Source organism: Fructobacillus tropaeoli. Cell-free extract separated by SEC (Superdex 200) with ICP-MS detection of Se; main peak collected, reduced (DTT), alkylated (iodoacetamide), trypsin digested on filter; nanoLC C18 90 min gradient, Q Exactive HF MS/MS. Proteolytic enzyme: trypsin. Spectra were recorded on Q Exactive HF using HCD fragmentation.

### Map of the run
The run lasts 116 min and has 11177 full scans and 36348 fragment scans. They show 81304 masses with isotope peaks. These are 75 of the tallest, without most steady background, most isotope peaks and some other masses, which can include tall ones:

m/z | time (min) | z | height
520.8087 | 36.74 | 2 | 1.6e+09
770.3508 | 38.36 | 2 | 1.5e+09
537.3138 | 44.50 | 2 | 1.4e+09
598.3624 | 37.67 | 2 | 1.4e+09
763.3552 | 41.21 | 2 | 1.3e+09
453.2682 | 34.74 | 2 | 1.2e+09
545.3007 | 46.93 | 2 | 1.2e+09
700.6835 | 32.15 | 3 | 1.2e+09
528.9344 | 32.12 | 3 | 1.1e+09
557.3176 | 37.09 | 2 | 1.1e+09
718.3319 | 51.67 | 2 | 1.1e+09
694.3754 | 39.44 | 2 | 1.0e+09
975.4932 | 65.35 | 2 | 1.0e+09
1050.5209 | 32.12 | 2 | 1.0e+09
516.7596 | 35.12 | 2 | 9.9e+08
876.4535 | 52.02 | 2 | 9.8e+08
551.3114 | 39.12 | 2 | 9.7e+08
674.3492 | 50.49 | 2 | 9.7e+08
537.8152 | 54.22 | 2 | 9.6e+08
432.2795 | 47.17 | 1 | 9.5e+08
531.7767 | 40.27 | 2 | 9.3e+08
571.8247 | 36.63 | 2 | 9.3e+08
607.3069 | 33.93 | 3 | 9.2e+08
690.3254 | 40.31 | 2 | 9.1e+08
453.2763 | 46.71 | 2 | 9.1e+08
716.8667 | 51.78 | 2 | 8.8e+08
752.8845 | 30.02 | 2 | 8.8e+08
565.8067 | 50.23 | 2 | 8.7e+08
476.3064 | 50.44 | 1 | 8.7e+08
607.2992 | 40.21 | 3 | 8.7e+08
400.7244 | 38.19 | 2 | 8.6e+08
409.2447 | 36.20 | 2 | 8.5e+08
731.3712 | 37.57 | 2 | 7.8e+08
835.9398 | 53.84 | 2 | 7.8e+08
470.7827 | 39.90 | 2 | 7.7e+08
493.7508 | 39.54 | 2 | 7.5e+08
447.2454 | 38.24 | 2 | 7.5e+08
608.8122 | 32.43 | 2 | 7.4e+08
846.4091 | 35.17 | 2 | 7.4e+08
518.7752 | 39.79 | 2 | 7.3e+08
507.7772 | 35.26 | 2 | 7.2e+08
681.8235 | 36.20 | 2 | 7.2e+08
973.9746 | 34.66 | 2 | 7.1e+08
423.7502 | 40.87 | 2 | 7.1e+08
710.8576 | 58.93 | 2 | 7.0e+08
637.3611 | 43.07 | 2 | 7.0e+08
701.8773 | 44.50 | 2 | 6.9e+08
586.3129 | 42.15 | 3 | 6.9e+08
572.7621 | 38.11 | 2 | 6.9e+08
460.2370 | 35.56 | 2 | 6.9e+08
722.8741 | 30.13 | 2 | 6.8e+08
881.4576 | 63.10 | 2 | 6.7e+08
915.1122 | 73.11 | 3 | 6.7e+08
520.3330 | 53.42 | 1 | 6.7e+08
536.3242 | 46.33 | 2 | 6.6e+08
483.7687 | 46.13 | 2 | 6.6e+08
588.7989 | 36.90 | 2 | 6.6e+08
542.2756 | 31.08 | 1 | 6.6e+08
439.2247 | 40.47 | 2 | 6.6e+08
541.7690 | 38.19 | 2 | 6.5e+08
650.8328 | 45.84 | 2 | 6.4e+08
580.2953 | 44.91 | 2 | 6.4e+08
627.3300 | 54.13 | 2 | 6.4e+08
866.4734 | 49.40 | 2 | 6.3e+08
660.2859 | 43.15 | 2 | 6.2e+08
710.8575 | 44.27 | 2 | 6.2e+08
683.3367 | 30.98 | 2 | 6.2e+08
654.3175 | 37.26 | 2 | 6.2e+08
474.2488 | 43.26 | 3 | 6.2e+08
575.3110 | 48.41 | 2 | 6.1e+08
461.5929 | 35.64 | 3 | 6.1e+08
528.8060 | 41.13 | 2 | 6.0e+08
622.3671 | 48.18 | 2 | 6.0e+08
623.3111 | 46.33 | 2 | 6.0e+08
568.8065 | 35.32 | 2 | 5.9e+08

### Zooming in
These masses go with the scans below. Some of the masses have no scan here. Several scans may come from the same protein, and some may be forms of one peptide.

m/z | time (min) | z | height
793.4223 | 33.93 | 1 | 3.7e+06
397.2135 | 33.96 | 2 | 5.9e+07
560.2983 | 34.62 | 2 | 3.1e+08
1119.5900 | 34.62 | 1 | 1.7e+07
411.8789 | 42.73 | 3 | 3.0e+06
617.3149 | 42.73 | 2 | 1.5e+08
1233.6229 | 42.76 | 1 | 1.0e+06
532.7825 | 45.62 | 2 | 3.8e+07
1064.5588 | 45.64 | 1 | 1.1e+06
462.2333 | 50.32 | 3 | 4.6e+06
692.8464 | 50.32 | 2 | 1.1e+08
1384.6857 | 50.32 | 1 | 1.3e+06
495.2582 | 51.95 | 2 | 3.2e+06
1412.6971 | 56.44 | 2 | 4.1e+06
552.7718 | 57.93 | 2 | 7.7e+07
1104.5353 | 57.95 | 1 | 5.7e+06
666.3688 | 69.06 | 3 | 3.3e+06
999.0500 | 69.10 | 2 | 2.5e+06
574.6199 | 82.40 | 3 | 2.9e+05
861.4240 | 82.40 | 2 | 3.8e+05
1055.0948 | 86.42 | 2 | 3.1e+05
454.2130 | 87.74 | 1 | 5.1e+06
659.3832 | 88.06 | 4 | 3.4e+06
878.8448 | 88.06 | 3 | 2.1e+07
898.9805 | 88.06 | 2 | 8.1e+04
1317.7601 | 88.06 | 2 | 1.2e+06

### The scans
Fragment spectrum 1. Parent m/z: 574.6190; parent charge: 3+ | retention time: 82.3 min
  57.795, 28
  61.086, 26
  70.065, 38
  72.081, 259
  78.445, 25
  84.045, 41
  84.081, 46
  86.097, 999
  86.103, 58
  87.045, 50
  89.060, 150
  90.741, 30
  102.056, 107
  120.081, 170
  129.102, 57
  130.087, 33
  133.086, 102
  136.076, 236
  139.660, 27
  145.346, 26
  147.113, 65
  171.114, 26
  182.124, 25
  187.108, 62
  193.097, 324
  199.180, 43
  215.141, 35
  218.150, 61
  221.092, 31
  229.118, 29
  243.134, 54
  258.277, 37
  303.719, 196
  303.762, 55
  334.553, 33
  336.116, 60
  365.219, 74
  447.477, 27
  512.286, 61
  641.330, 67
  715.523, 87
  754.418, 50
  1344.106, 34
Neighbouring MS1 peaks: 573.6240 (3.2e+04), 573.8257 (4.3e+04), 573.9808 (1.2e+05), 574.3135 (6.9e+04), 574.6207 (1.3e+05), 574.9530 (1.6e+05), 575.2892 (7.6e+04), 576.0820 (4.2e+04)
Ranked matches:
1. GYGYDVEALLEFFAK, 99%
Source protein: Redox-sensing transcriptional repressor Rex (rex, A0A3F3GZ95)
Fragment assignments:
  57.795, 28 ?
  61.086, 26 ?
  70.065, 38 ?
  72.081, 259 imm. V
  78.445, 25 ?
  84.045, 41 imm. E-18
  84.081, 46 imm. K-17
  86.097, 999 imm. L/I
  86.103, 58 ?
  87.045, 50 ?
  89.060, 150 ?
  90.741, 30 ?
  102.056, 107 imm. E
  120.081, 170 imm. F
  129.102, 57 y1-18
  130.087, 33 y1-17
  133.086, 102 ?
  136.076, 236 imm. Y
  139.660, 27 ?
  145.346, 26 ?
  147.113, 65 y1
  171.114, 26 ?
  182.124, 25 ?
  187.108, 62 ?
  193.097, 324 a2
  199.180, 43 ?
  215.141, 35 internal LE-28
  218.150, 61 y2
  221.092, 31 b2
  229.118, 29 internal VE
  243.134, 54 internal LE
  258.277, 37 ?
  303.719, 196 ?
  303.762, 55 ?
  334.553, 33 ?
  336.116, 60 internal GYD
  365.219, 74 y3
  447.477, 27 ?
  512.286, 61 y4
  641.330, 67 y5
  715.523, 87 ?
  754.418, 50 y6
  1344.106, 34 ?

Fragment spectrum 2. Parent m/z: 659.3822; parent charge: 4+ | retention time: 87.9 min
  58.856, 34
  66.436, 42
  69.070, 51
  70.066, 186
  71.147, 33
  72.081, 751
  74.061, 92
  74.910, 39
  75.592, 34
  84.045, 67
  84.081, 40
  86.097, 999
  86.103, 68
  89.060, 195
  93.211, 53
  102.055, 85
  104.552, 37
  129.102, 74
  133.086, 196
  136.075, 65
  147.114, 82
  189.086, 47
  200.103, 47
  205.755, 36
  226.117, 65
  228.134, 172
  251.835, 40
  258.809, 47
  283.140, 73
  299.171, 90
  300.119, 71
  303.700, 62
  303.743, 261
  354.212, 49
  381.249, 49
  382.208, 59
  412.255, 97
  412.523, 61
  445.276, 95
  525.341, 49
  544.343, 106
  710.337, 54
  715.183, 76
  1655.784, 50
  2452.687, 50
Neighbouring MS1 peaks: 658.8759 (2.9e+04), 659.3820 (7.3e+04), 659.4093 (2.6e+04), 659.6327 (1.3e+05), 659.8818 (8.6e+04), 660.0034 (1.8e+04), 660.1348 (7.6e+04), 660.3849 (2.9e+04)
Ranked matches:
1. INIAILTVPQGVAQEITDTLVAAGVK, 60%
Source protein: Redox-sensing transcriptional repressor Rex (rex, A0A3F3GZ95), if the peptide is right
Fragment assignments:
  58.856, 34 ?
  66.436, 42 ?
  69.070, 51 ?
  70.066, 186 imm. P
  71.147, 33 ?
  72.081, 751 imm. V
  74.061, 92 y1^2
  74.910, 39 ?
  75.592, 34 ?
  84.045, 67 imm. E-18
  84.081, 40 imm. K-17
  86.097, 999 imm. L/I
  86.103, 68 ?
  89.060, 195 ?
  93.211, 53 ?
  102.055, 85 imm. E
  104.552, 37 ?
  129.102, 74 y1-18
  133.086, 196 ?
  136.075, 65 ?
  147.114, 82 y1
  189.086, 47 ?
  200.103, 47 internal AQ
  205.755, 36 ?
  226.117, 65 internal PQ
  228.134, 172 b2
  251.835, 40 ?
  258.809, 47 ?
  283.140, 73 internal PQG
  299.171, 90 internal NIA
  300.119, 71 ?
  303.700, 62 ?
  303.743, 261 ?
  354.212, 49 ?
  381.249, 49 ?
  382.208, 59 internal VPQG
  412.255, 97 b4
  412.523, 61 ?
  445.276, 95 y5
  525.341, 49 b5
  544.343, 106 y6
  710.337, 54 ?
  715.183, 76 ?
  1655.784, 50 ?
  2452.687, 50 ?

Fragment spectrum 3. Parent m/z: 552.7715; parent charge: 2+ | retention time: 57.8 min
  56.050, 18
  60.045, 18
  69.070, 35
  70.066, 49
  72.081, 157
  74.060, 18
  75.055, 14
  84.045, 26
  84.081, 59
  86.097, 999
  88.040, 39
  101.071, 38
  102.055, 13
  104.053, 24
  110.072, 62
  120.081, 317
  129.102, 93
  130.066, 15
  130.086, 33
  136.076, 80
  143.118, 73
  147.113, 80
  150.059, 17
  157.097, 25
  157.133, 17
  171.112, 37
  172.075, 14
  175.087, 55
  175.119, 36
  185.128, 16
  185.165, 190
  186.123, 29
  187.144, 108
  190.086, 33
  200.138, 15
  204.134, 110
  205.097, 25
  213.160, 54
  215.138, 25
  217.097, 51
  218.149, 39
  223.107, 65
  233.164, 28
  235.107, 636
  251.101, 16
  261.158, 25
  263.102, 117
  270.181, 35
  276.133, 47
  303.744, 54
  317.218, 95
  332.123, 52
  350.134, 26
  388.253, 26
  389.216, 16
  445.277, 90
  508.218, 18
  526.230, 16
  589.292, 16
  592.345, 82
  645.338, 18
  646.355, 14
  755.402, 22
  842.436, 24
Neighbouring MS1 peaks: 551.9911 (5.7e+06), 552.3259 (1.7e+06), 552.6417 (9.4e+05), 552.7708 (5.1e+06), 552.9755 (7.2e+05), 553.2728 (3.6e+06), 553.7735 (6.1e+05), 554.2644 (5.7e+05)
Ranked matches:
1. DFSYFGALGK, 99%
Source protein: Redox-sensing transcriptional repressor Rex (rex, A0A3F3GZ95)
Fragment assignments:
  56.050, 18 ?
  60.045, 18 imm. S
  69.070, 35 ?
  70.066, 49 ?
  72.081, 157 ?
  74.060, 18 ?
  75.055, 14 ?
  84.045, 26 ?
  84.081, 59 imm. K-17
  86.097, 999 imm. L/I
  88.040, 39 a1
  101.071, 38 ?
  102.055, 13 ?
  104.053, 24 ?
  110.072, 62 ?
  120.081, 317 imm. F
  129.102, 93 y1-18
  130.066, 15 ?
  130.086, 33 y1-17
  136.076, 80 imm. Y
  143.118, 73 internal LG-28
  147.113, 80 y1
  150.059, 17 ?
  157.097, 25 ?
  157.133, 17 internal AL-28
  171.112, 37 internal LG
  172.075, 14 ?
  175.087, 55 ?
  175.119, 36 ?
  185.128, 16 internal AL
  185.165, 190 ?
  186.123, 29 y2-18
  187.144, 108 ?
  190.086, 33 ?
  200.138, 15 ?
  204.134, 110 y2
  205.097, 25 internal FG
  213.160, 54 ?
  215.138, 25 ?
  217.097, 51 ?
  218.149, 39 ?
  223.107, 65 internal SY-28
  233.164, 28 ?
  235.107, 636 a2
  251.101, 16 internal SY
  261.158, 25 ?
  263.102, 117 b2
  270.181, 35 ?
  276.133, 47 internal FGA
  303.744, 54 ?
  317.218, 95 y3
  332.123, 52 b3-18
  350.134, 26 b3
  388.253, 26 y4
  389.216, 16 internal FGAL
  445.277, 90 y5
  508.218, 18 ?
  526.230, 16 ?
  589.292, 16 ?
  592.345, 82 y6
  645.338, 18 ?
  646.355, 14 ?
  755.402, 22 y7
  842.436, 24 y8

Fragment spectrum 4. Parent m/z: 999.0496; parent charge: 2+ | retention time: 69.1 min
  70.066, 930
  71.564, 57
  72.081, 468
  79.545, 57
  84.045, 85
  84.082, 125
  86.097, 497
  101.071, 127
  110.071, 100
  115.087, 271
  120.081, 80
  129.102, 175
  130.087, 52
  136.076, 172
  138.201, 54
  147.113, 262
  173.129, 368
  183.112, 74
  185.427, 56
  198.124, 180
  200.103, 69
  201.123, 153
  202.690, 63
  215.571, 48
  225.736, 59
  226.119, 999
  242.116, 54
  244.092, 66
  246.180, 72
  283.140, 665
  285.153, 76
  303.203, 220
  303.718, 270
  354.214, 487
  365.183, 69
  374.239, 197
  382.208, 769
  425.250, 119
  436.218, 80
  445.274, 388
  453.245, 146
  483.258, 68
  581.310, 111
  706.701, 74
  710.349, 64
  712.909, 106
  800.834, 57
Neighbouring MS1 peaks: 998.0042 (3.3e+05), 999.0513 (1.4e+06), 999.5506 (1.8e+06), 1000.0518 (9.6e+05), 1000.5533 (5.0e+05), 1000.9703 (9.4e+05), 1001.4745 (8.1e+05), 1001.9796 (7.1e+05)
Ranked matches:
1. TVPQGVAQEITDTLVAAGVK, 90%
Source protein: Redox-sensing transcriptional repressor Rex (rex, A0A3F3GZ95)
Fragment assignments:
  70.066, 930 imm. P
  71.564, 57 ?
  72.081, 468 imm. V
  79.545, 57 ?
  84.045, 85 imm. E-18
  84.082, 125 imm. K-17
  86.097, 497 imm. L/I
  101.071, 127 imm. Q
  110.071, 100 ?
  115.087, 271 ?
  120.081, 80 ?
  129.102, 175 y1-18
  130.087, 52 y1-17
  136.076, 172 ?
  138.201, 54 ?
  147.113, 262 y1
  173.129, 368 a2
  183.112, 74 b2-18
  185.427, 56 ?
  198.124, 180 ?
  200.103, 69 internal AAG
  201.123, 153 b2
  202.690, 63 ?
  215.571, 48 ?
  225.736, 59 ?
  226.119, 999 ?
  242.116, 54 ?
  244.092, 66 ?
  246.180, 72 y2
  283.140, 665 internal PQG
  285.153, 76 internal QGV
  303.203, 220 y3
  303.718, 270 ?
  354.214, 487 ?
  365.183, 69 ?
  374.239, 197 y4
  382.208, 769 internal VPQG
  425.250, 119 ?
  436.218, 80 ?
  445.274, 388 y5
  453.245, 146 internal PQGVA
  483.258, 68 b5
  581.310, 111 ?
  706.701, 74 ?
  710.349, 64 ?
  712.909, 106 ?
  800.834, 57 ?

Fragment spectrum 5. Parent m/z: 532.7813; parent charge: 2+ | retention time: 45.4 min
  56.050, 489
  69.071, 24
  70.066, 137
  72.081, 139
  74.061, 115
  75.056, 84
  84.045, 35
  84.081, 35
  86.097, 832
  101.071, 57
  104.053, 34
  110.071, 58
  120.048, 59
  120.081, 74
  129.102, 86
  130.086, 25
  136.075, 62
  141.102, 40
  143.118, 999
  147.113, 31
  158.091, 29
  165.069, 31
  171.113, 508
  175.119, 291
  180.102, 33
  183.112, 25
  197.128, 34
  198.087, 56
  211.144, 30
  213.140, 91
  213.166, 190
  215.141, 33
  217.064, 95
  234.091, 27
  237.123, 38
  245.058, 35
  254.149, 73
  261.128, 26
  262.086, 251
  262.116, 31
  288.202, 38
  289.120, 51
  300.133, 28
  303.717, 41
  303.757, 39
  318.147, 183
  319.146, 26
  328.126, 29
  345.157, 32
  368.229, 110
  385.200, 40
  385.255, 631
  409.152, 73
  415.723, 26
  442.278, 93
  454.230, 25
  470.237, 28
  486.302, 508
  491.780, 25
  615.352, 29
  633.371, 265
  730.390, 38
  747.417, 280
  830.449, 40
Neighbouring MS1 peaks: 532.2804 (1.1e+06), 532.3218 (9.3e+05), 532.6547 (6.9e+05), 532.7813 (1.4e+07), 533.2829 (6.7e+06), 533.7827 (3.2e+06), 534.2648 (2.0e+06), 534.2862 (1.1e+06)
Ranked matches:
1. GIM(ox)NFTPLR, 99%
Source protein: Redox-sensing transcriptional repressor Rex (rex, A0A3F3GZ95)
Fragment assignments:
  56.050, 489 ?
  69.071, 24 ?
  70.066, 137 imm. P
  72.081, 139 ?
  74.061, 115 imm. T
  75.056, 84 ?
  84.045, 35 ?
  84.081, 35 ?
  86.097, 832 imm. L/I
  101.071, 57 ?
  104.053, 34 imm. M
  110.071, 58 ?
  120.048, 59 ?
  120.081, 74 imm. F
  129.102, 86 ?
  130.086, 25 ?
  136.075, 62 ?
  141.102, 40 ?
  143.118, 999 a2
  147.113, 31 ?
  158.091, 29 y1-17
  165.069, 31 ?
  171.113, 508 b2
  175.119, 291 y1
  180.102, 33 ?
  183.112, 25 ?
  197.128, 34 ?
  198.087, 56 ?
  211.144, 30 internal PL
  213.140, 91 ?
  213.166, 190 ?
  215.141, 33 ?
  217.064, 95 ?
  234.091, 27 internal M(ox)N-28
  237.123, 38 ?
  245.058, 35 ?
  254.149, 73 b3-64
  261.128, 26 internal IM(ox)
  262.086, 251 internal M(ox)N
  262.116, 31 internal NF
  288.202, 38 y2
  289.120, 51 ?
  300.133, 28 b3-18
  303.717, 41 ?
  303.757, 39 ?
  318.147, 183 b3
  319.146, 26 ?
  328.126, 29 ?
  345.157, 32 ?
  368.229, 110 y3-17
  385.200, 40 ?
  385.255, 631 y3
  409.152, 73 internal M(ox)NF
  415.723, 26 ?
  442.278, 93 ?
  454.230, 25 ?
  470.237, 28 ?
  486.302, 508 y4
  491.780, 25 ?
  615.352, 29 ?
  633.371, 265 y5
  730.390, 38 y6-17
  747.417, 280 y6
  830.449, 40 y7-64

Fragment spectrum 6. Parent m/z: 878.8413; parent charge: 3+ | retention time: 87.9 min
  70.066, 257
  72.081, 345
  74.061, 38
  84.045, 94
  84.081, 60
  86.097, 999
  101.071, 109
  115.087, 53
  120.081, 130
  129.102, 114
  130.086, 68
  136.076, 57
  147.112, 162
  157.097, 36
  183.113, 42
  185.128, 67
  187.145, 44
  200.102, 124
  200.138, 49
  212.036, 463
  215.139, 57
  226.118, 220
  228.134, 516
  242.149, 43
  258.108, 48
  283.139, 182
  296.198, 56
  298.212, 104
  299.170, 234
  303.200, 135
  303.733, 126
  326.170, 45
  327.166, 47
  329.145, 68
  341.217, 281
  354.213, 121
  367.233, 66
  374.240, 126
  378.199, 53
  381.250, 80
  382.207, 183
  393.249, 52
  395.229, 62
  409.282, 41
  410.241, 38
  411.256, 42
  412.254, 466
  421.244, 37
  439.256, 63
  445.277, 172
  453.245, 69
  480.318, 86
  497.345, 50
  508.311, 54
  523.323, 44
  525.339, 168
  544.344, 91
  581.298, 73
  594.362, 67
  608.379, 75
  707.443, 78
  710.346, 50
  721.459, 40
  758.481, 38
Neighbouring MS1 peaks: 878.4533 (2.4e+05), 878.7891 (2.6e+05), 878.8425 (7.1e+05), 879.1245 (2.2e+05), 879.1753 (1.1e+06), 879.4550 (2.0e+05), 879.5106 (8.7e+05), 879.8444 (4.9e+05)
Against scan 4, this peptide measures about 637.42 Da heavier. Shared peaks include scan 4's y1, y3, y4 and y5.
Ranked matches:
1. INIAILTVPQGVAQEITDTLVAAGVK, 90%
Source protein: Redox-sensing transcriptional repressor Rex (rex, A0A3F3GZ95)
Fragment assignments:
  70.066, 257 imm. P
  72.081, 345 imm. V
  74.061, 38 y1^2
  84.045, 94 imm. E-18
  84.081, 60 imm. K-17
  86.097, 999 imm. L/I
  101.071, 109 imm. Q
  115.087, 53 ?
  120.081, 130 ?
  129.102, 114 y1-18
  130.086, 68 y1-17
  136.076, 57 ?
  147.112, 162 y1
  157.097, 36 internal GV
  183.113, 42 ?
  185.128, 67 internal IA
  187.145, 44 internal LT-28
  200.102, 124 internal AQ
  200.138, 49 a2
  212.036, 463 ?
  215.139, 57 internal LT
  226.118, 220 internal PQ
  228.134, 516 b2
  242.149, 43 internal VAA
  258.108, 48 internal QE
  283.139, 182 internal PQG
  296.198, 56 ?
  298.212, 104 internal IAI
  299.170, 234 internal NIA
  303.200, 135 y3
  303.733, 126 ?
  326.170, 45 ?
  327.166, 47 ?
  329.145, 68 internal AQE
  341.217, 281 b3
  354.213, 121 ?
  367.233, 66 ?
  374.240, 126 y4
  378.199, 53 ?
  381.250, 80 ?
  382.207, 183 internal VPQG
  393.249, 52 ?
  395.229, 62 b4-17
  409.282, 41 ?
  410.241, 38 ?
  411.256, 42 internal LTVP
  412.254, 466 b4
  421.244, 37 ?
  439.256, 63 ?
  445.277, 172 y5
  453.245, 69 internal PQGVA
  480.318, 86 ?
  497.345, 50 a5
  508.311, 54 b5-17
  523.323, 44 ?
  525.339, 168 b5
  544.344, 91 y6
  581.298, 73 ?
  594.362, 67 ?
  608.379, 75 ?
  707.443, 78 ?
  710.346, 50 ?
  721.459, 40 b7-18
  758.481, 38 y8

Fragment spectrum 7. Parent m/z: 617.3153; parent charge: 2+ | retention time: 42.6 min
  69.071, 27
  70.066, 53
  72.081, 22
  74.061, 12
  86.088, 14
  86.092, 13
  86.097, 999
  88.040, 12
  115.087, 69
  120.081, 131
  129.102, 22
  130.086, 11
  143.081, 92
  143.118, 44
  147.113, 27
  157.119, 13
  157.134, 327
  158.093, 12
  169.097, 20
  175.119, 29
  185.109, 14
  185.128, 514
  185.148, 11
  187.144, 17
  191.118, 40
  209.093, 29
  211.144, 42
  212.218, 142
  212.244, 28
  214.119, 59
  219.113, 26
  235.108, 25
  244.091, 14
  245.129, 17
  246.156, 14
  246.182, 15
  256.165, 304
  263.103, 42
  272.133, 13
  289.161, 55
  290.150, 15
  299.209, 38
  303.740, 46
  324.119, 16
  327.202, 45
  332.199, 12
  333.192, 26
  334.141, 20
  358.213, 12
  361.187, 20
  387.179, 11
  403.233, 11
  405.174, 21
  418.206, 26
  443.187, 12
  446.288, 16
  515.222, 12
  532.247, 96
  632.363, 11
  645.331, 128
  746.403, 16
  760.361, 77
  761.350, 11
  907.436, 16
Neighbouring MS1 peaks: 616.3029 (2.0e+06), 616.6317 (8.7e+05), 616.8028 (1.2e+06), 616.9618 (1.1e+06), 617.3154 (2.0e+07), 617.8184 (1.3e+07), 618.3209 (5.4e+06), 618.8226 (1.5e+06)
Ranked matches:
1. IAAAFDINENR, 99%
Source protein: Redox-sensing transcriptional repressor Rex (rex, A0A3F3GZ95)
Fragment assignments:
  69.071, 27 ?
  70.066, 53 ?
  72.081, 22 ?
  74.061, 12 ?
  86.088, 14 ?
  86.092, 13 ?
  86.097, 999 imm. L/I
  88.040, 12 imm. D
  115.087, 69 internal AA-28
  120.081, 131 imm. F
  129.102, 22 ?
  130.086, 11 ?
  143.081, 92 internal AA
  143.118, 44 ?
  147.113, 27 ?
  157.119, 13 ?
  157.134, 327 a2
  158.093, 12 y1-17
  169.097, 20 ?
  175.119, 29 y1
  185.109, 14 ?
  185.128, 514 b2
  185.148, 11 ?
  187.144, 17 ?
  191.118, 40 internal AF-28
  209.093, 29 ?
  211.144, 42 ?
  212.218, 142 ?
  212.244, 28 ?
  214.119, 59 internal AAA
  219.113, 26 internal AF
  235.108, 25 internal FD-28
  244.091, 14 internal NE
  245.129, 17 ?
  246.156, 14 ?
  246.182, 15 ?
  256.165, 304 b3
  263.103, 42 internal FD
  272.133, 13 y2-17
  289.161, 55 y2
  290.150, 15 internal AAF
  299.209, 38 a4
  303.740, 46 ?
  324.119, 16 ?
  327.202, 45 b4
  332.199, 12 ?
  333.192, 26 ?
  334.141, 20 internal AFD
  358.213, 12 ?
  361.187, 20 internal AAAF
  387.179, 11 ?
  403.233, 11 ?
  405.174, 21 internal AAFD
  418.206, 26 y3
  443.187, 12 ?
  446.288, 16 ?
  515.222, 12 y4-17
  532.247, 96 y4
  632.363, 11 ?
  645.331, 128 y5
  746.403, 16 ?
  760.361, 77 y6
  761.350, 11 ?
  907.436, 16 ?

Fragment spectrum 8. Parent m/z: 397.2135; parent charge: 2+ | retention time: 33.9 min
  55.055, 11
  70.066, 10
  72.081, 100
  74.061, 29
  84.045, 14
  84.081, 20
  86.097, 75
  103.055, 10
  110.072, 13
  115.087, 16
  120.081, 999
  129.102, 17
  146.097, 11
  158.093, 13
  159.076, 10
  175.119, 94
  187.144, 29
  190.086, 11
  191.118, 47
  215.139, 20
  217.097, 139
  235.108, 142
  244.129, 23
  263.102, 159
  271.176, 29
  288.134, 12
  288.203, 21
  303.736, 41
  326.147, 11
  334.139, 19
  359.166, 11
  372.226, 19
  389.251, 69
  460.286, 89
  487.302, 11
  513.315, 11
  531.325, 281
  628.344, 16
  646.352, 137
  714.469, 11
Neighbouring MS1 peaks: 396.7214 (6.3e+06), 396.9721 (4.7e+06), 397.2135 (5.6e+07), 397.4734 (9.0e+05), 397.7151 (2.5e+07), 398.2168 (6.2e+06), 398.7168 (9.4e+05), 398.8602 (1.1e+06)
Ranked matches:
1. FDAATIR, 99%
Source protein: Redox-sensing transcriptional repressor Rex (rex, A0A3F3GZ95)
Fragment assignments:
  55.055, 11 ?
  70.066, 10 ?
  72.081, 100 ?
  74.061, 29 imm. T
  84.045, 14 ?
  84.081, 20 ?
  86.097, 75 imm. L/I
  103.055, 10 ?
  110.072, 13 ?
  115.087, 16 ?
  120.081, 999 imm. F
  129.102, 17 ?
  146.097, 11 ?
  158.093, 13 y1-17
  159.076, 10 ?
  175.119, 94 y1
  187.144, 29 internal TI-28
  190.086, 11 ?
  191.118, 47 ?
  215.139, 20 internal TI
  217.097, 139 ?
  235.108, 142 a2
  244.129, 23 internal AAT
  263.102, 159 b2
  271.176, 29 y2-17
  288.134, 12 ?
  288.203, 21 y2
  303.736, 41 ?
  326.147, 11 ?
  334.139, 19 b3
  359.166, 11 ?
  372.226, 19 y3-17
  389.251, 69 y3
  460.286, 89 y4
  487.302, 11 ?
  513.315, 11 y5-18
  531.325, 281 y5
  628.344, 16 y6-18
  646.352, 137 y6
  714.469, 11 ?

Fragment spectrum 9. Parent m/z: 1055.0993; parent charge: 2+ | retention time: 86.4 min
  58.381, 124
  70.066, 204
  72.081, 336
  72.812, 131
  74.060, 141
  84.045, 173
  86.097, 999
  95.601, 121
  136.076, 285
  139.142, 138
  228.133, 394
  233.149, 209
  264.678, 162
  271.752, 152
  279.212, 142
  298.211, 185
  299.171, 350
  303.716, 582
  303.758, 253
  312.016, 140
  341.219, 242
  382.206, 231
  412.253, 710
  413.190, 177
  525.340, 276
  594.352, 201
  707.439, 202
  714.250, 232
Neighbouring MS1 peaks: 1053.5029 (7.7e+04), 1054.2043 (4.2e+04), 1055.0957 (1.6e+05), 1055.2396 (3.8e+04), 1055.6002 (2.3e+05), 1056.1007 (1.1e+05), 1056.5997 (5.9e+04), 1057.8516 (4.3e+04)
Relative to scan 6, the neutral mass is about 525.32 Da lighter. Shared peaks include scan 6's b2, b3, b4 and b5.
Ranked matches:
1. INIAILTVPQGVAQEITDTL, 55%
Source protein: Redox-sensing transcriptional repressor Rex (rex, A0A3F3GZ95), if the peptide is right
Fragment assignments:
  58.381, 124 ?
  70.066, 204 imm. P
  72.081, 336 imm. V
  72.812, 131 ?
  74.060, 141 imm. T
  84.045, 173 imm. E-18
  86.097, 999 imm. L/I
  95.601, 121 ?
  136.076, 285 ?
  139.142, 138 ?
  228.133, 394 b2
  233.149, 209 y2
  264.678, 162 ?
  271.752, 152 ?
  279.212, 142 ?
  298.211, 185 internal IAI
  299.171, 350 internal NIA
  303.716, 582 ?
  303.758, 253 ?
  312.016, 140 ?
  341.219, 242 b3
  382.206, 231 internal VPQG
  412.253, 710 b4
  413.190, 177 ?
  525.340, 276 b5
  594.352, 201 ?
  707.439, 202 ?
  714.250, 232 ?

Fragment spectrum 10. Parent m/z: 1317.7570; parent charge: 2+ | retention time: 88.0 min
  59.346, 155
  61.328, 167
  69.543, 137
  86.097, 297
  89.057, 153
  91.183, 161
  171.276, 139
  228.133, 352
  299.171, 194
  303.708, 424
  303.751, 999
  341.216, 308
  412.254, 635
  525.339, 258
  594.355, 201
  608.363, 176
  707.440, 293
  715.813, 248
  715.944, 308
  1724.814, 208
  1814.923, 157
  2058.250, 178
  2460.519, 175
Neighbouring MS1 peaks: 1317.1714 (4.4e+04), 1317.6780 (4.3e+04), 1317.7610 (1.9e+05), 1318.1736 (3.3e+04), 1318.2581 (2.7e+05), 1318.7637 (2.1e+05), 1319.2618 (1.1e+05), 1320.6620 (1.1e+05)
The same neutral mass as scan 6, at another charge and at about the same time. Shared peaks include scan 6's b2, b3, b4 and b5.
Ranked matches:
1. INIAILTVPQGVAQEITDTLVAAGVK, 60%
Source protein: Redox-sensing transcriptional repressor Rex (rex, A0A3F3GZ95), if the peptide is right
Fragment assignments:
  59.346, 155 ?
  61.328, 167 ?
  69.543, 137 ?
  86.097, 297 imm. L/I
  89.057, 153 ?
  91.183, 161 ?
  171.276, 139 ?
  228.133, 352 b2
  299.171, 194 internal NIA
  303.708, 424 ?
  303.751, 999 ?
  341.216, 308 b3
  412.254, 635 b4
  525.339, 258 b5
  594.355, 201 ?
  608.363, 176 ?
  707.440, 293 ?
  715.813, 248 ?
  715.944, 308 ?
  1724.814, 208 ?
  1814.923, 157 ?
  2058.250, 178 ?
  2460.519, 175 ?

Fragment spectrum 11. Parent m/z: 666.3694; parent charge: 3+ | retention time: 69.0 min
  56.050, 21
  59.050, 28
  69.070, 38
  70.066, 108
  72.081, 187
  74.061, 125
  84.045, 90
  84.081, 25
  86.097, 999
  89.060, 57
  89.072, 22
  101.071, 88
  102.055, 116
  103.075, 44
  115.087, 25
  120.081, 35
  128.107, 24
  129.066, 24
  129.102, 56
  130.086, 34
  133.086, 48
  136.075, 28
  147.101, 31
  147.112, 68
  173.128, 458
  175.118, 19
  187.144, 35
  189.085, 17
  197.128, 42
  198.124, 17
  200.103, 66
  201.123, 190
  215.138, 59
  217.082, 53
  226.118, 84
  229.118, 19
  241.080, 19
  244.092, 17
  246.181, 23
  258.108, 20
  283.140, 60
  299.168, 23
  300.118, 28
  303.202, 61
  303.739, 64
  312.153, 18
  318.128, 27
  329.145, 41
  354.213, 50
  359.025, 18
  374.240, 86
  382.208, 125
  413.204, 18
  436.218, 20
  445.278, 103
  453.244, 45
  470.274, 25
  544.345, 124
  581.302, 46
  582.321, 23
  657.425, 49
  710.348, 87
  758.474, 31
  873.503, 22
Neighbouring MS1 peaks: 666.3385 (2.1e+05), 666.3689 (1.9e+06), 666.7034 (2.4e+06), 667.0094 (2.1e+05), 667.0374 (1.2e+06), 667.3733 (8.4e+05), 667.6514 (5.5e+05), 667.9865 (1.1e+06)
Same neutral mass as scan 4, at another charge and at about the same time. The peaks in common include that scan's b2, y1, y2, y3, y4 and y5.
Ranked matches:
1. TVPQGVAQEITDTLVAAGVK, 99%
Source protein: Redox-sensing transcriptional repressor Rex (rex, A0A3F3GZ95)
Fragment assignments:
  56.050, 21 ?
  59.050, 28 ?
  69.070, 38 ?
  70.066, 108 imm. P
  72.081, 187 imm. V
  74.061, 125 y1^2
  84.045, 90 imm. E-18
  84.081, 25 imm. K-17
  86.097, 999 imm. L/I
  89.060, 57 ?
  89.072, 22 ?
  101.071, 88 imm. Q
  102.055, 116 imm. E
  103.075, 44 ?
  115.087, 25 ?
  120.081, 35 ?
  128.107, 24 ?
  129.066, 24 internal AG
  129.102, 56 y1-18
  130.086, 34 y1-17
  133.086, 48 ?
  136.075, 28 ?
  147.101, 31 ?
  147.112, 68 y1
  173.128, 458 a2
  175.118, 19 ?
  187.144, 35 internal IT-28
  189.085, 17 internal TD-28
  197.128, 42 internal VP
  198.124, 17 internal PQ-28
  200.103, 66 internal AQ
  201.123, 190 b2
  215.138, 59 internal IT
  217.082, 53 internal TD
  226.118, 84 internal PQ
  229.118, 19 ?
  241.080, 19 ?
  244.092, 17 ?
  246.181, 23 y2
  258.108, 20 internal QE
  283.140, 60 internal PQG
  299.168, 23 internal VAQ
  300.118, 28 internal TDT-18
  303.202, 61 y3
  303.739, 64 ?
  312.153, 18 ?
  318.128, 27 internal TDT
  329.145, 41 internal AQE
  354.213, 50 ?
  359.025, 18 ?
  374.240, 86 y4
  382.208, 125 internal VPQG
  413.204, 18 ?
  436.218, 20 ?
  445.278, 103 y5
  453.244, 45 internal PQGVA
  470.274, 25 ?
  544.345, 124 y6
  581.302, 46 internal PQGVAQ
  582.321, 23 b6
  657.425, 49 y7
  710.348, 87 ?
  758.474, 31 y8
  873.503, 22 y9

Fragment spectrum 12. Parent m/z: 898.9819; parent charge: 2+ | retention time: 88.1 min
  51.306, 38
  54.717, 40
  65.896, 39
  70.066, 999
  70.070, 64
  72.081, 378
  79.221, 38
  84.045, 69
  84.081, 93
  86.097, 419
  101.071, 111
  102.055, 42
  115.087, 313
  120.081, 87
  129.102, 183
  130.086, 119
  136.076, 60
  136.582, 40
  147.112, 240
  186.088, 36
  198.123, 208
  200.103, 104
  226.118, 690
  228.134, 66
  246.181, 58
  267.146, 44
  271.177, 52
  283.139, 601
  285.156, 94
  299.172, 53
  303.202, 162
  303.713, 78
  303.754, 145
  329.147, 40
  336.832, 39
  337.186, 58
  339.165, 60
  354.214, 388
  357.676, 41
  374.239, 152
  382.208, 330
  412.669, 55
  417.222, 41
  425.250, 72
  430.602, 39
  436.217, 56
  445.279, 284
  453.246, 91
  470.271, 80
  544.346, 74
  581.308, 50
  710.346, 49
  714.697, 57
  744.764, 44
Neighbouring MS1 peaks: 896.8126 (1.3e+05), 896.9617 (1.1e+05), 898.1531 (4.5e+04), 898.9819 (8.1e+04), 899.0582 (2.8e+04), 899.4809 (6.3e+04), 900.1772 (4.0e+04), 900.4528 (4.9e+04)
Compared with scan 4, the neutral mass is about 200.14 Da lighter. Shared peaks include scan 4's y1, y2, y3, y4 and y5.
Ranked matches:
1. PQGVAQEITDTLVAAGVK, 90%
Source protein: Redox-sensing transcriptional repressor Rex (rex, A0A3F3GZ95)
Fragment assignments:
  51.306, 38 ?
  54.717, 40 ?
  65.896, 39 ?
  70.066, 999 imm. P
  70.070, 64 ?
  72.081, 378 imm. V
  79.221, 38 ?
  84.045, 69 imm. E-18
  84.081, 93 imm. K-17
  86.097, 419 imm. L/I
  101.071, 111 imm. Q
  102.055, 42 imm. E
  115.087, 313 ?
  120.081, 87 ?
  129.102, 183 y1-18
  130.086, 119 y1-17
  136.076, 60 ?
  136.582, 40 ?
  147.112, 240 y1
  186.088, 36 internal QG
  198.123, 208 a2
  200.103, 104 internal AQ
  226.118, 690 b2
  228.134, 66 internal GVA
  246.181, 58 y2
  267.146, 44 ?
  271.177, 52 ?
  283.139, 601 b3
  285.156, 94 internal QGV
  299.172, 53 internal VAQ
  303.202, 162 y3
  303.713, 78 ?
  303.754, 145 ?
  329.147, 40 internal AQE
  336.832, 39 ?
  337.186, 58 ?
  339.165, 60 ?
  354.214, 388 a4
  357.676, 41 ?
  374.239, 152 y4
  382.208, 330 b4
  412.669, 55 ?
  417.222, 41 ?
  425.250, 72 a5
  430.602, 39 ?
  436.217, 56 b5-17
  445.279, 284 y5
  453.246, 91 b5
  470.271, 80 ?
  544.346, 74 y6
  581.308, 50 b6
  710.346, 49 b7
  714.697, 57 ?
  744.764, 44 ?

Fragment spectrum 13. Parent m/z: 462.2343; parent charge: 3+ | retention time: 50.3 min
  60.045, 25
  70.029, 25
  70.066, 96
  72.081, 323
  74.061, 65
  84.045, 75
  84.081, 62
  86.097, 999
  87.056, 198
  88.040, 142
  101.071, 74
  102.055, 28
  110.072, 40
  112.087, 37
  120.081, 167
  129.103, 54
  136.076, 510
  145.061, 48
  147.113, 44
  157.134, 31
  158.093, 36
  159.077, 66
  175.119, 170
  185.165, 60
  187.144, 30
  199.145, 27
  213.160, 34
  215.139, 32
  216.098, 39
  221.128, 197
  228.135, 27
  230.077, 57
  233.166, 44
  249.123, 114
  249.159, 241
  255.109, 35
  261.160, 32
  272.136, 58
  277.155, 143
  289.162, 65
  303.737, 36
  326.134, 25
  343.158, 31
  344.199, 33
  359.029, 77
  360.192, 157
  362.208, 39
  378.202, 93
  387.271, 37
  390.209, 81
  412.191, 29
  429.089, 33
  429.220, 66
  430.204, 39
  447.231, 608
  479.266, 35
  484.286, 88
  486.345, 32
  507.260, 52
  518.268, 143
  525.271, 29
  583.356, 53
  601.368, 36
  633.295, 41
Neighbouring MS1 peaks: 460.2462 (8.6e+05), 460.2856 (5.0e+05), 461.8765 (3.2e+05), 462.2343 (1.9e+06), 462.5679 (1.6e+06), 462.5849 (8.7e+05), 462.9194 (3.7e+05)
Ranked matches:
1. YLTFLNDAGTNR, 99%
Source protein: Redox-sensing transcriptional repressor Rex (rex, A0A3F3GZ95)
Fragment assignments:
  60.045, 25 ?
  70.029, 25 ?
  70.066, 96 ?
  72.081, 323 ?
  74.061, 65 imm. T
  84.045, 75 ?
  84.081, 62 ?
  86.097, 999 imm. L/I
  87.056, 198 imm. N
  88.040, 142 imm. D
  101.071, 74 ?
  102.055, 28 ?
  110.072, 40 ?
  112.087, 37 imm. R-17
  120.081, 167 imm. F
  129.103, 54 ?
  136.076, 510 imm. Y
  145.061, 48 ?
  147.113, 44 ?
  157.134, 31 ?
  158.093, 36 y1-17
  159.077, 66 internal GT
  175.119, 170 y1
  185.165, 60 ?
  187.144, 30 internal LT-28
  199.145, 27 ?
  213.160, 34 ?
  215.139, 32 internal LT
  216.098, 39 internal TN
  221.128, 197 internal TF-28
  228.135, 27 internal LN
  230.077, 57 internal ND
  233.166, 44 internal FL-28
  249.123, 114 internal TF
  249.159, 241 a2
  255.109, 35 ?
  261.160, 32 internal FL
  272.136, 58 y2-17
  277.155, 143 b2
  289.162, 65 y2
  303.737, 36 ?
  326.134, 25 ?
  343.158, 31 internal LND
  344.199, 33 internal LTF-18
  359.029, 77 ?
  360.192, 157 b3-18
  362.208, 39 internal LTF
  378.202, 93 b3
  387.271, 37 ?
  390.209, 81 y3
  412.191, 29 ?
  429.089, 33 ?
  429.220, 66 y4-18
  430.204, 39 y4-17
  447.231, 608 y4
  479.266, 35 ?
  484.286, 88 ?
  486.345, 32 ?
  507.260, 52 b4-18
  518.268, 143 y5
  525.271, 29 b4
  583.356, 53 ?
  601.368, 36 ?
  633.295, 41 y6

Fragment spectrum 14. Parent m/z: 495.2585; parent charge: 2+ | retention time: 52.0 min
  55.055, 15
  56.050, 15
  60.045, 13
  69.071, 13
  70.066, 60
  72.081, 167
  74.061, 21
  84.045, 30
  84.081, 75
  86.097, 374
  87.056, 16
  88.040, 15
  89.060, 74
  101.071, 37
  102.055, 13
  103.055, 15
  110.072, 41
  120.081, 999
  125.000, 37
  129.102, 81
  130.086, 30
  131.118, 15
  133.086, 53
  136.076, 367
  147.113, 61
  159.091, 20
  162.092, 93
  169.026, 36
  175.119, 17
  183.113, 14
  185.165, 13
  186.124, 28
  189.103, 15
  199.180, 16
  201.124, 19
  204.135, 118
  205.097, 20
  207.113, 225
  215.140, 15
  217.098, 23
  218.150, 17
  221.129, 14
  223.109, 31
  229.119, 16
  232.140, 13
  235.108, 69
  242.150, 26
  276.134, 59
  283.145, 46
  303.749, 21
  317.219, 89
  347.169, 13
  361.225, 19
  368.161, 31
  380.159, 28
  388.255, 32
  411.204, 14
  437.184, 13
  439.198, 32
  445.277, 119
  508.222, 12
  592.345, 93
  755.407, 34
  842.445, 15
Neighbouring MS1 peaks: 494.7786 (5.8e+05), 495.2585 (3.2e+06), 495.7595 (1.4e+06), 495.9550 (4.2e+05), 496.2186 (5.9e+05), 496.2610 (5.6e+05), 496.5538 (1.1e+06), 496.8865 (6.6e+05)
Relative to scan 3, this peptide measures about 115.03 Da lighter. Recurring here: scan 3's y1, y2, y3, y4, y5, y6, y7 and y8. Moved by the same mass: scan 3's b3 to 235.108 (b2 here).
Ranked matches:
1. FSYFGALGK, 99%
Source protein: Redox-sensing transcriptional repressor Rex (rex, A0A3F3GZ95)
Fragment assignments:
  55.055, 15 ?
  56.050, 15 ?
  60.045, 13 imm. S
  69.071, 13 ?
  70.066, 60 ?
  72.081, 167 ?
  74.061, 21 ?
  84.045, 30 ?
  84.081, 75 imm. K-17
  86.097, 374 imm. L/I
  87.056, 16 ?
  88.040, 15 ?
  89.060, 74 ?
  101.071, 37 ?
  102.055, 13 ?
  103.055, 15 ?
  110.072, 41 ?
  120.081, 999 imm. F
  125.000, 37 ?
  129.102, 81 y1-18
  130.086, 30 y1-17
  131.118, 15 ?
  133.086, 53 ?
  136.076, 367 imm. Y
  147.113, 61 y1
  159.091, 20 ?
  162.092, 93 ?
  169.026, 36 ?
  175.119, 17 ?
  183.113, 14 ?
  185.165, 13 ?
  186.124, 28 y2-18
  189.103, 15 ?
  199.180, 16 ?
  201.124, 19 ?
  204.135, 118 y2
  205.097, 20 internal FG
  207.113, 225 a2
  215.140, 15 ?
  217.098, 23 b2-18
  218.150, 17 ?
  221.129, 14 ?
  223.109, 31 ?
  229.119, 16 ?
  232.140, 13 ?
  235.108, 69 b2
  242.150, 26 internal GAL
  276.134, 59 internal FGA
  283.145, 46 ?
  303.749, 21 ?
  317.219, 89 y3
  347.169, 13 ?
  361.225, 19 ?
  368.161, 31 internal YFG
  380.159, 28 b3-18
  388.255, 32 y4
  411.204, 14 ?
  437.184, 13 ?
  439.198, 32 internal YFGA
  445.277, 119 y5
  508.222, 12 ?
  592.345, 93 y6
  755.407, 34 y7
  842.445, 15 y8

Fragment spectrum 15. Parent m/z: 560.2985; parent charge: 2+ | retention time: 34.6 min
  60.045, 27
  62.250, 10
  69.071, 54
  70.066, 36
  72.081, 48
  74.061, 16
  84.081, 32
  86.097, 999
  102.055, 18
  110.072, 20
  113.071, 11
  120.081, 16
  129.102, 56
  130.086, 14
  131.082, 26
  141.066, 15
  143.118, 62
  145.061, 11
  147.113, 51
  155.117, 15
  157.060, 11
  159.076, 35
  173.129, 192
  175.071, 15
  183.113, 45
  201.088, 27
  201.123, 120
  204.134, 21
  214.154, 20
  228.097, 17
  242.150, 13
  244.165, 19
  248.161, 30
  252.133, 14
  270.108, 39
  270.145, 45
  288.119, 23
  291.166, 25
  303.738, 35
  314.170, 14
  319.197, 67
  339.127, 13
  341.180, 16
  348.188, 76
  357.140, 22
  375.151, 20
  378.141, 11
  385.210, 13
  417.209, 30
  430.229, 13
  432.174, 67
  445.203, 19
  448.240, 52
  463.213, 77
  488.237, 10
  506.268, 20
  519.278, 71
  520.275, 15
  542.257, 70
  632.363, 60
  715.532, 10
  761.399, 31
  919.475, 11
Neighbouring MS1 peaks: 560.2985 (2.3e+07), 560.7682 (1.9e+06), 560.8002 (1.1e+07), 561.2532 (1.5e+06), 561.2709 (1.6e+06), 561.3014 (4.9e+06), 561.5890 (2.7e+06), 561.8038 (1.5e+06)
Ranked matches:
1. ISSAELAEATK, 99%
Source protein: Redox-sensing transcriptional repressor Rex (rex, A0A3F3GZ95)
Fragment assignments:
  60.045, 27 imm. S
  62.250, 10 ?
  69.071, 54 ?
  70.066, 36 ?
  72.081, 48 ?
  74.061, 16 imm. T
  84.081, 32 imm. K-17
  86.097, 999 imm. L/I
  102.055, 18 imm. E
  110.072, 20 ?
  113.071, 11 ?
  120.081, 16 ?
  129.102, 56 y1-18
  130.086, 14 y1-17
  131.082, 26 internal SA-28
  141.066, 15 internal SA-18
  143.118, 62 ?
  145.061, 11 ?
  147.113, 51 y1
  155.117, 15 ?
  157.060, 11 internal SS-18
  159.076, 35 internal SA
  173.129, 192 a2
  175.071, 15 internal SS
  183.113, 45 b2-18
  201.088, 27 internal AE
  201.123, 120 b2
  204.134, 21 ?
  214.154, 20 ?
  228.097, 17 ?
  242.150, 13 ?
  244.165, 19 ?
  248.161, 30 y2
  252.133, 14 ?
  270.108, 39 internal SAE-18
  270.145, 45 b3-18
  288.119, 23 internal SAE
  291.166, 25 ?
  303.738, 35 ?
  314.170, 14 internal AEL
  319.197, 67 y3
  339.127, 13 ?
  341.180, 16 b4-18
  348.188, 76 ?
  357.140, 22 ?
  375.151, 20 internal SSAE
  378.141, 11 ?
  385.210, 13 internal AELA
  417.209, 30 ?
  430.229, 13 y4-18
  432.174, 67 ?
  445.203, 19 ?
  448.240, 52 y4
  463.213, 77 ?
  488.237, 10 b5
  506.268, 20 ?
  519.278, 71 y5
  520.275, 15 ?
  542.257, 70 ?
  632.363, 60 y6
  715.532, 10 ?
  761.399, 31 y7
  919.475, 11 y9

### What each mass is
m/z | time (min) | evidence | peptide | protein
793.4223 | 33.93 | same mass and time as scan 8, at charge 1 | FDAATIR | rex
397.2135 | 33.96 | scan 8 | FDAATIR | rex
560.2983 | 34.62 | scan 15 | ISSAELAEATK | rex
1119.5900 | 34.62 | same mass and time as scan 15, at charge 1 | ISSAELAEATK | rex
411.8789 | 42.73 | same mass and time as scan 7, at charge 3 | IAAAFDINENR | rex
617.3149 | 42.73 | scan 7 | IAAAFDINENR | rex
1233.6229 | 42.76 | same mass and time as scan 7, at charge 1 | IAAAFDINENR | rex
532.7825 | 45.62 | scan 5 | GIM(ox)NFTPLR | rex
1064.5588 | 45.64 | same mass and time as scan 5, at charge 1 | GIM(ox)NFTPLR | rex
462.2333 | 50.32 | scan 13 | YLTFLNDAGTNR | rex
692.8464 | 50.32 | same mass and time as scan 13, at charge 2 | YLTFLNDAGTNR | rex
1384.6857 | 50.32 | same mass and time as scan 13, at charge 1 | YLTFLNDAGTNR | rex
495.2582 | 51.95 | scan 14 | FSYFGALGK | rex
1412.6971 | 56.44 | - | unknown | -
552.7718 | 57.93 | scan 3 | DFSYFGALGK | rex
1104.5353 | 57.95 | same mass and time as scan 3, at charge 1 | DFSYFGALGK | rex
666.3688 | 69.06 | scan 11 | TVPQGVAQEITDTLVAAGVK | rex
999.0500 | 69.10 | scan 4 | TVPQGVAQEITDTLVAAGVK | rex
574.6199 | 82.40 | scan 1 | GYGYDVEALLEFFAK | rex
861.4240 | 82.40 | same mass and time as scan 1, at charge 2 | GYGYDVEALLEFFAK | rex
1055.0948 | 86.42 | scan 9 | INIAILTVPQGVAQEITDTL (uncertain) | rex, if the peptide is right
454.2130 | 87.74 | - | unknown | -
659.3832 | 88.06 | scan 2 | INIAILTVPQGVAQEITDTLVAAGVK (uncertain) | rex, if the peptide is right
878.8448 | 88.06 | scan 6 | INIAILTVPQGVAQEITDTLVAAGVK | rex
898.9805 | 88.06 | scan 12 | PQGVAQEITDTLVAAGVK | rex
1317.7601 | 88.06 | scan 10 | INIAILTVPQGVAQEITDTLVAAGVK (uncertain) | rex, if the peptide is right

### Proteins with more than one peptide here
- Scans 1, 3, 4, 5, 6, 7, 8, 11, 12, 13, 14 and 15: 11 peptides of Redox-sensing transcriptional repressor Rex (rex, A0A3F3GZ95). These scans cover residues 21-50, 52-61, 63-77, 112-122 and 146-180 of its 215 residues. Scans 2, 9 and 10 may belong here too.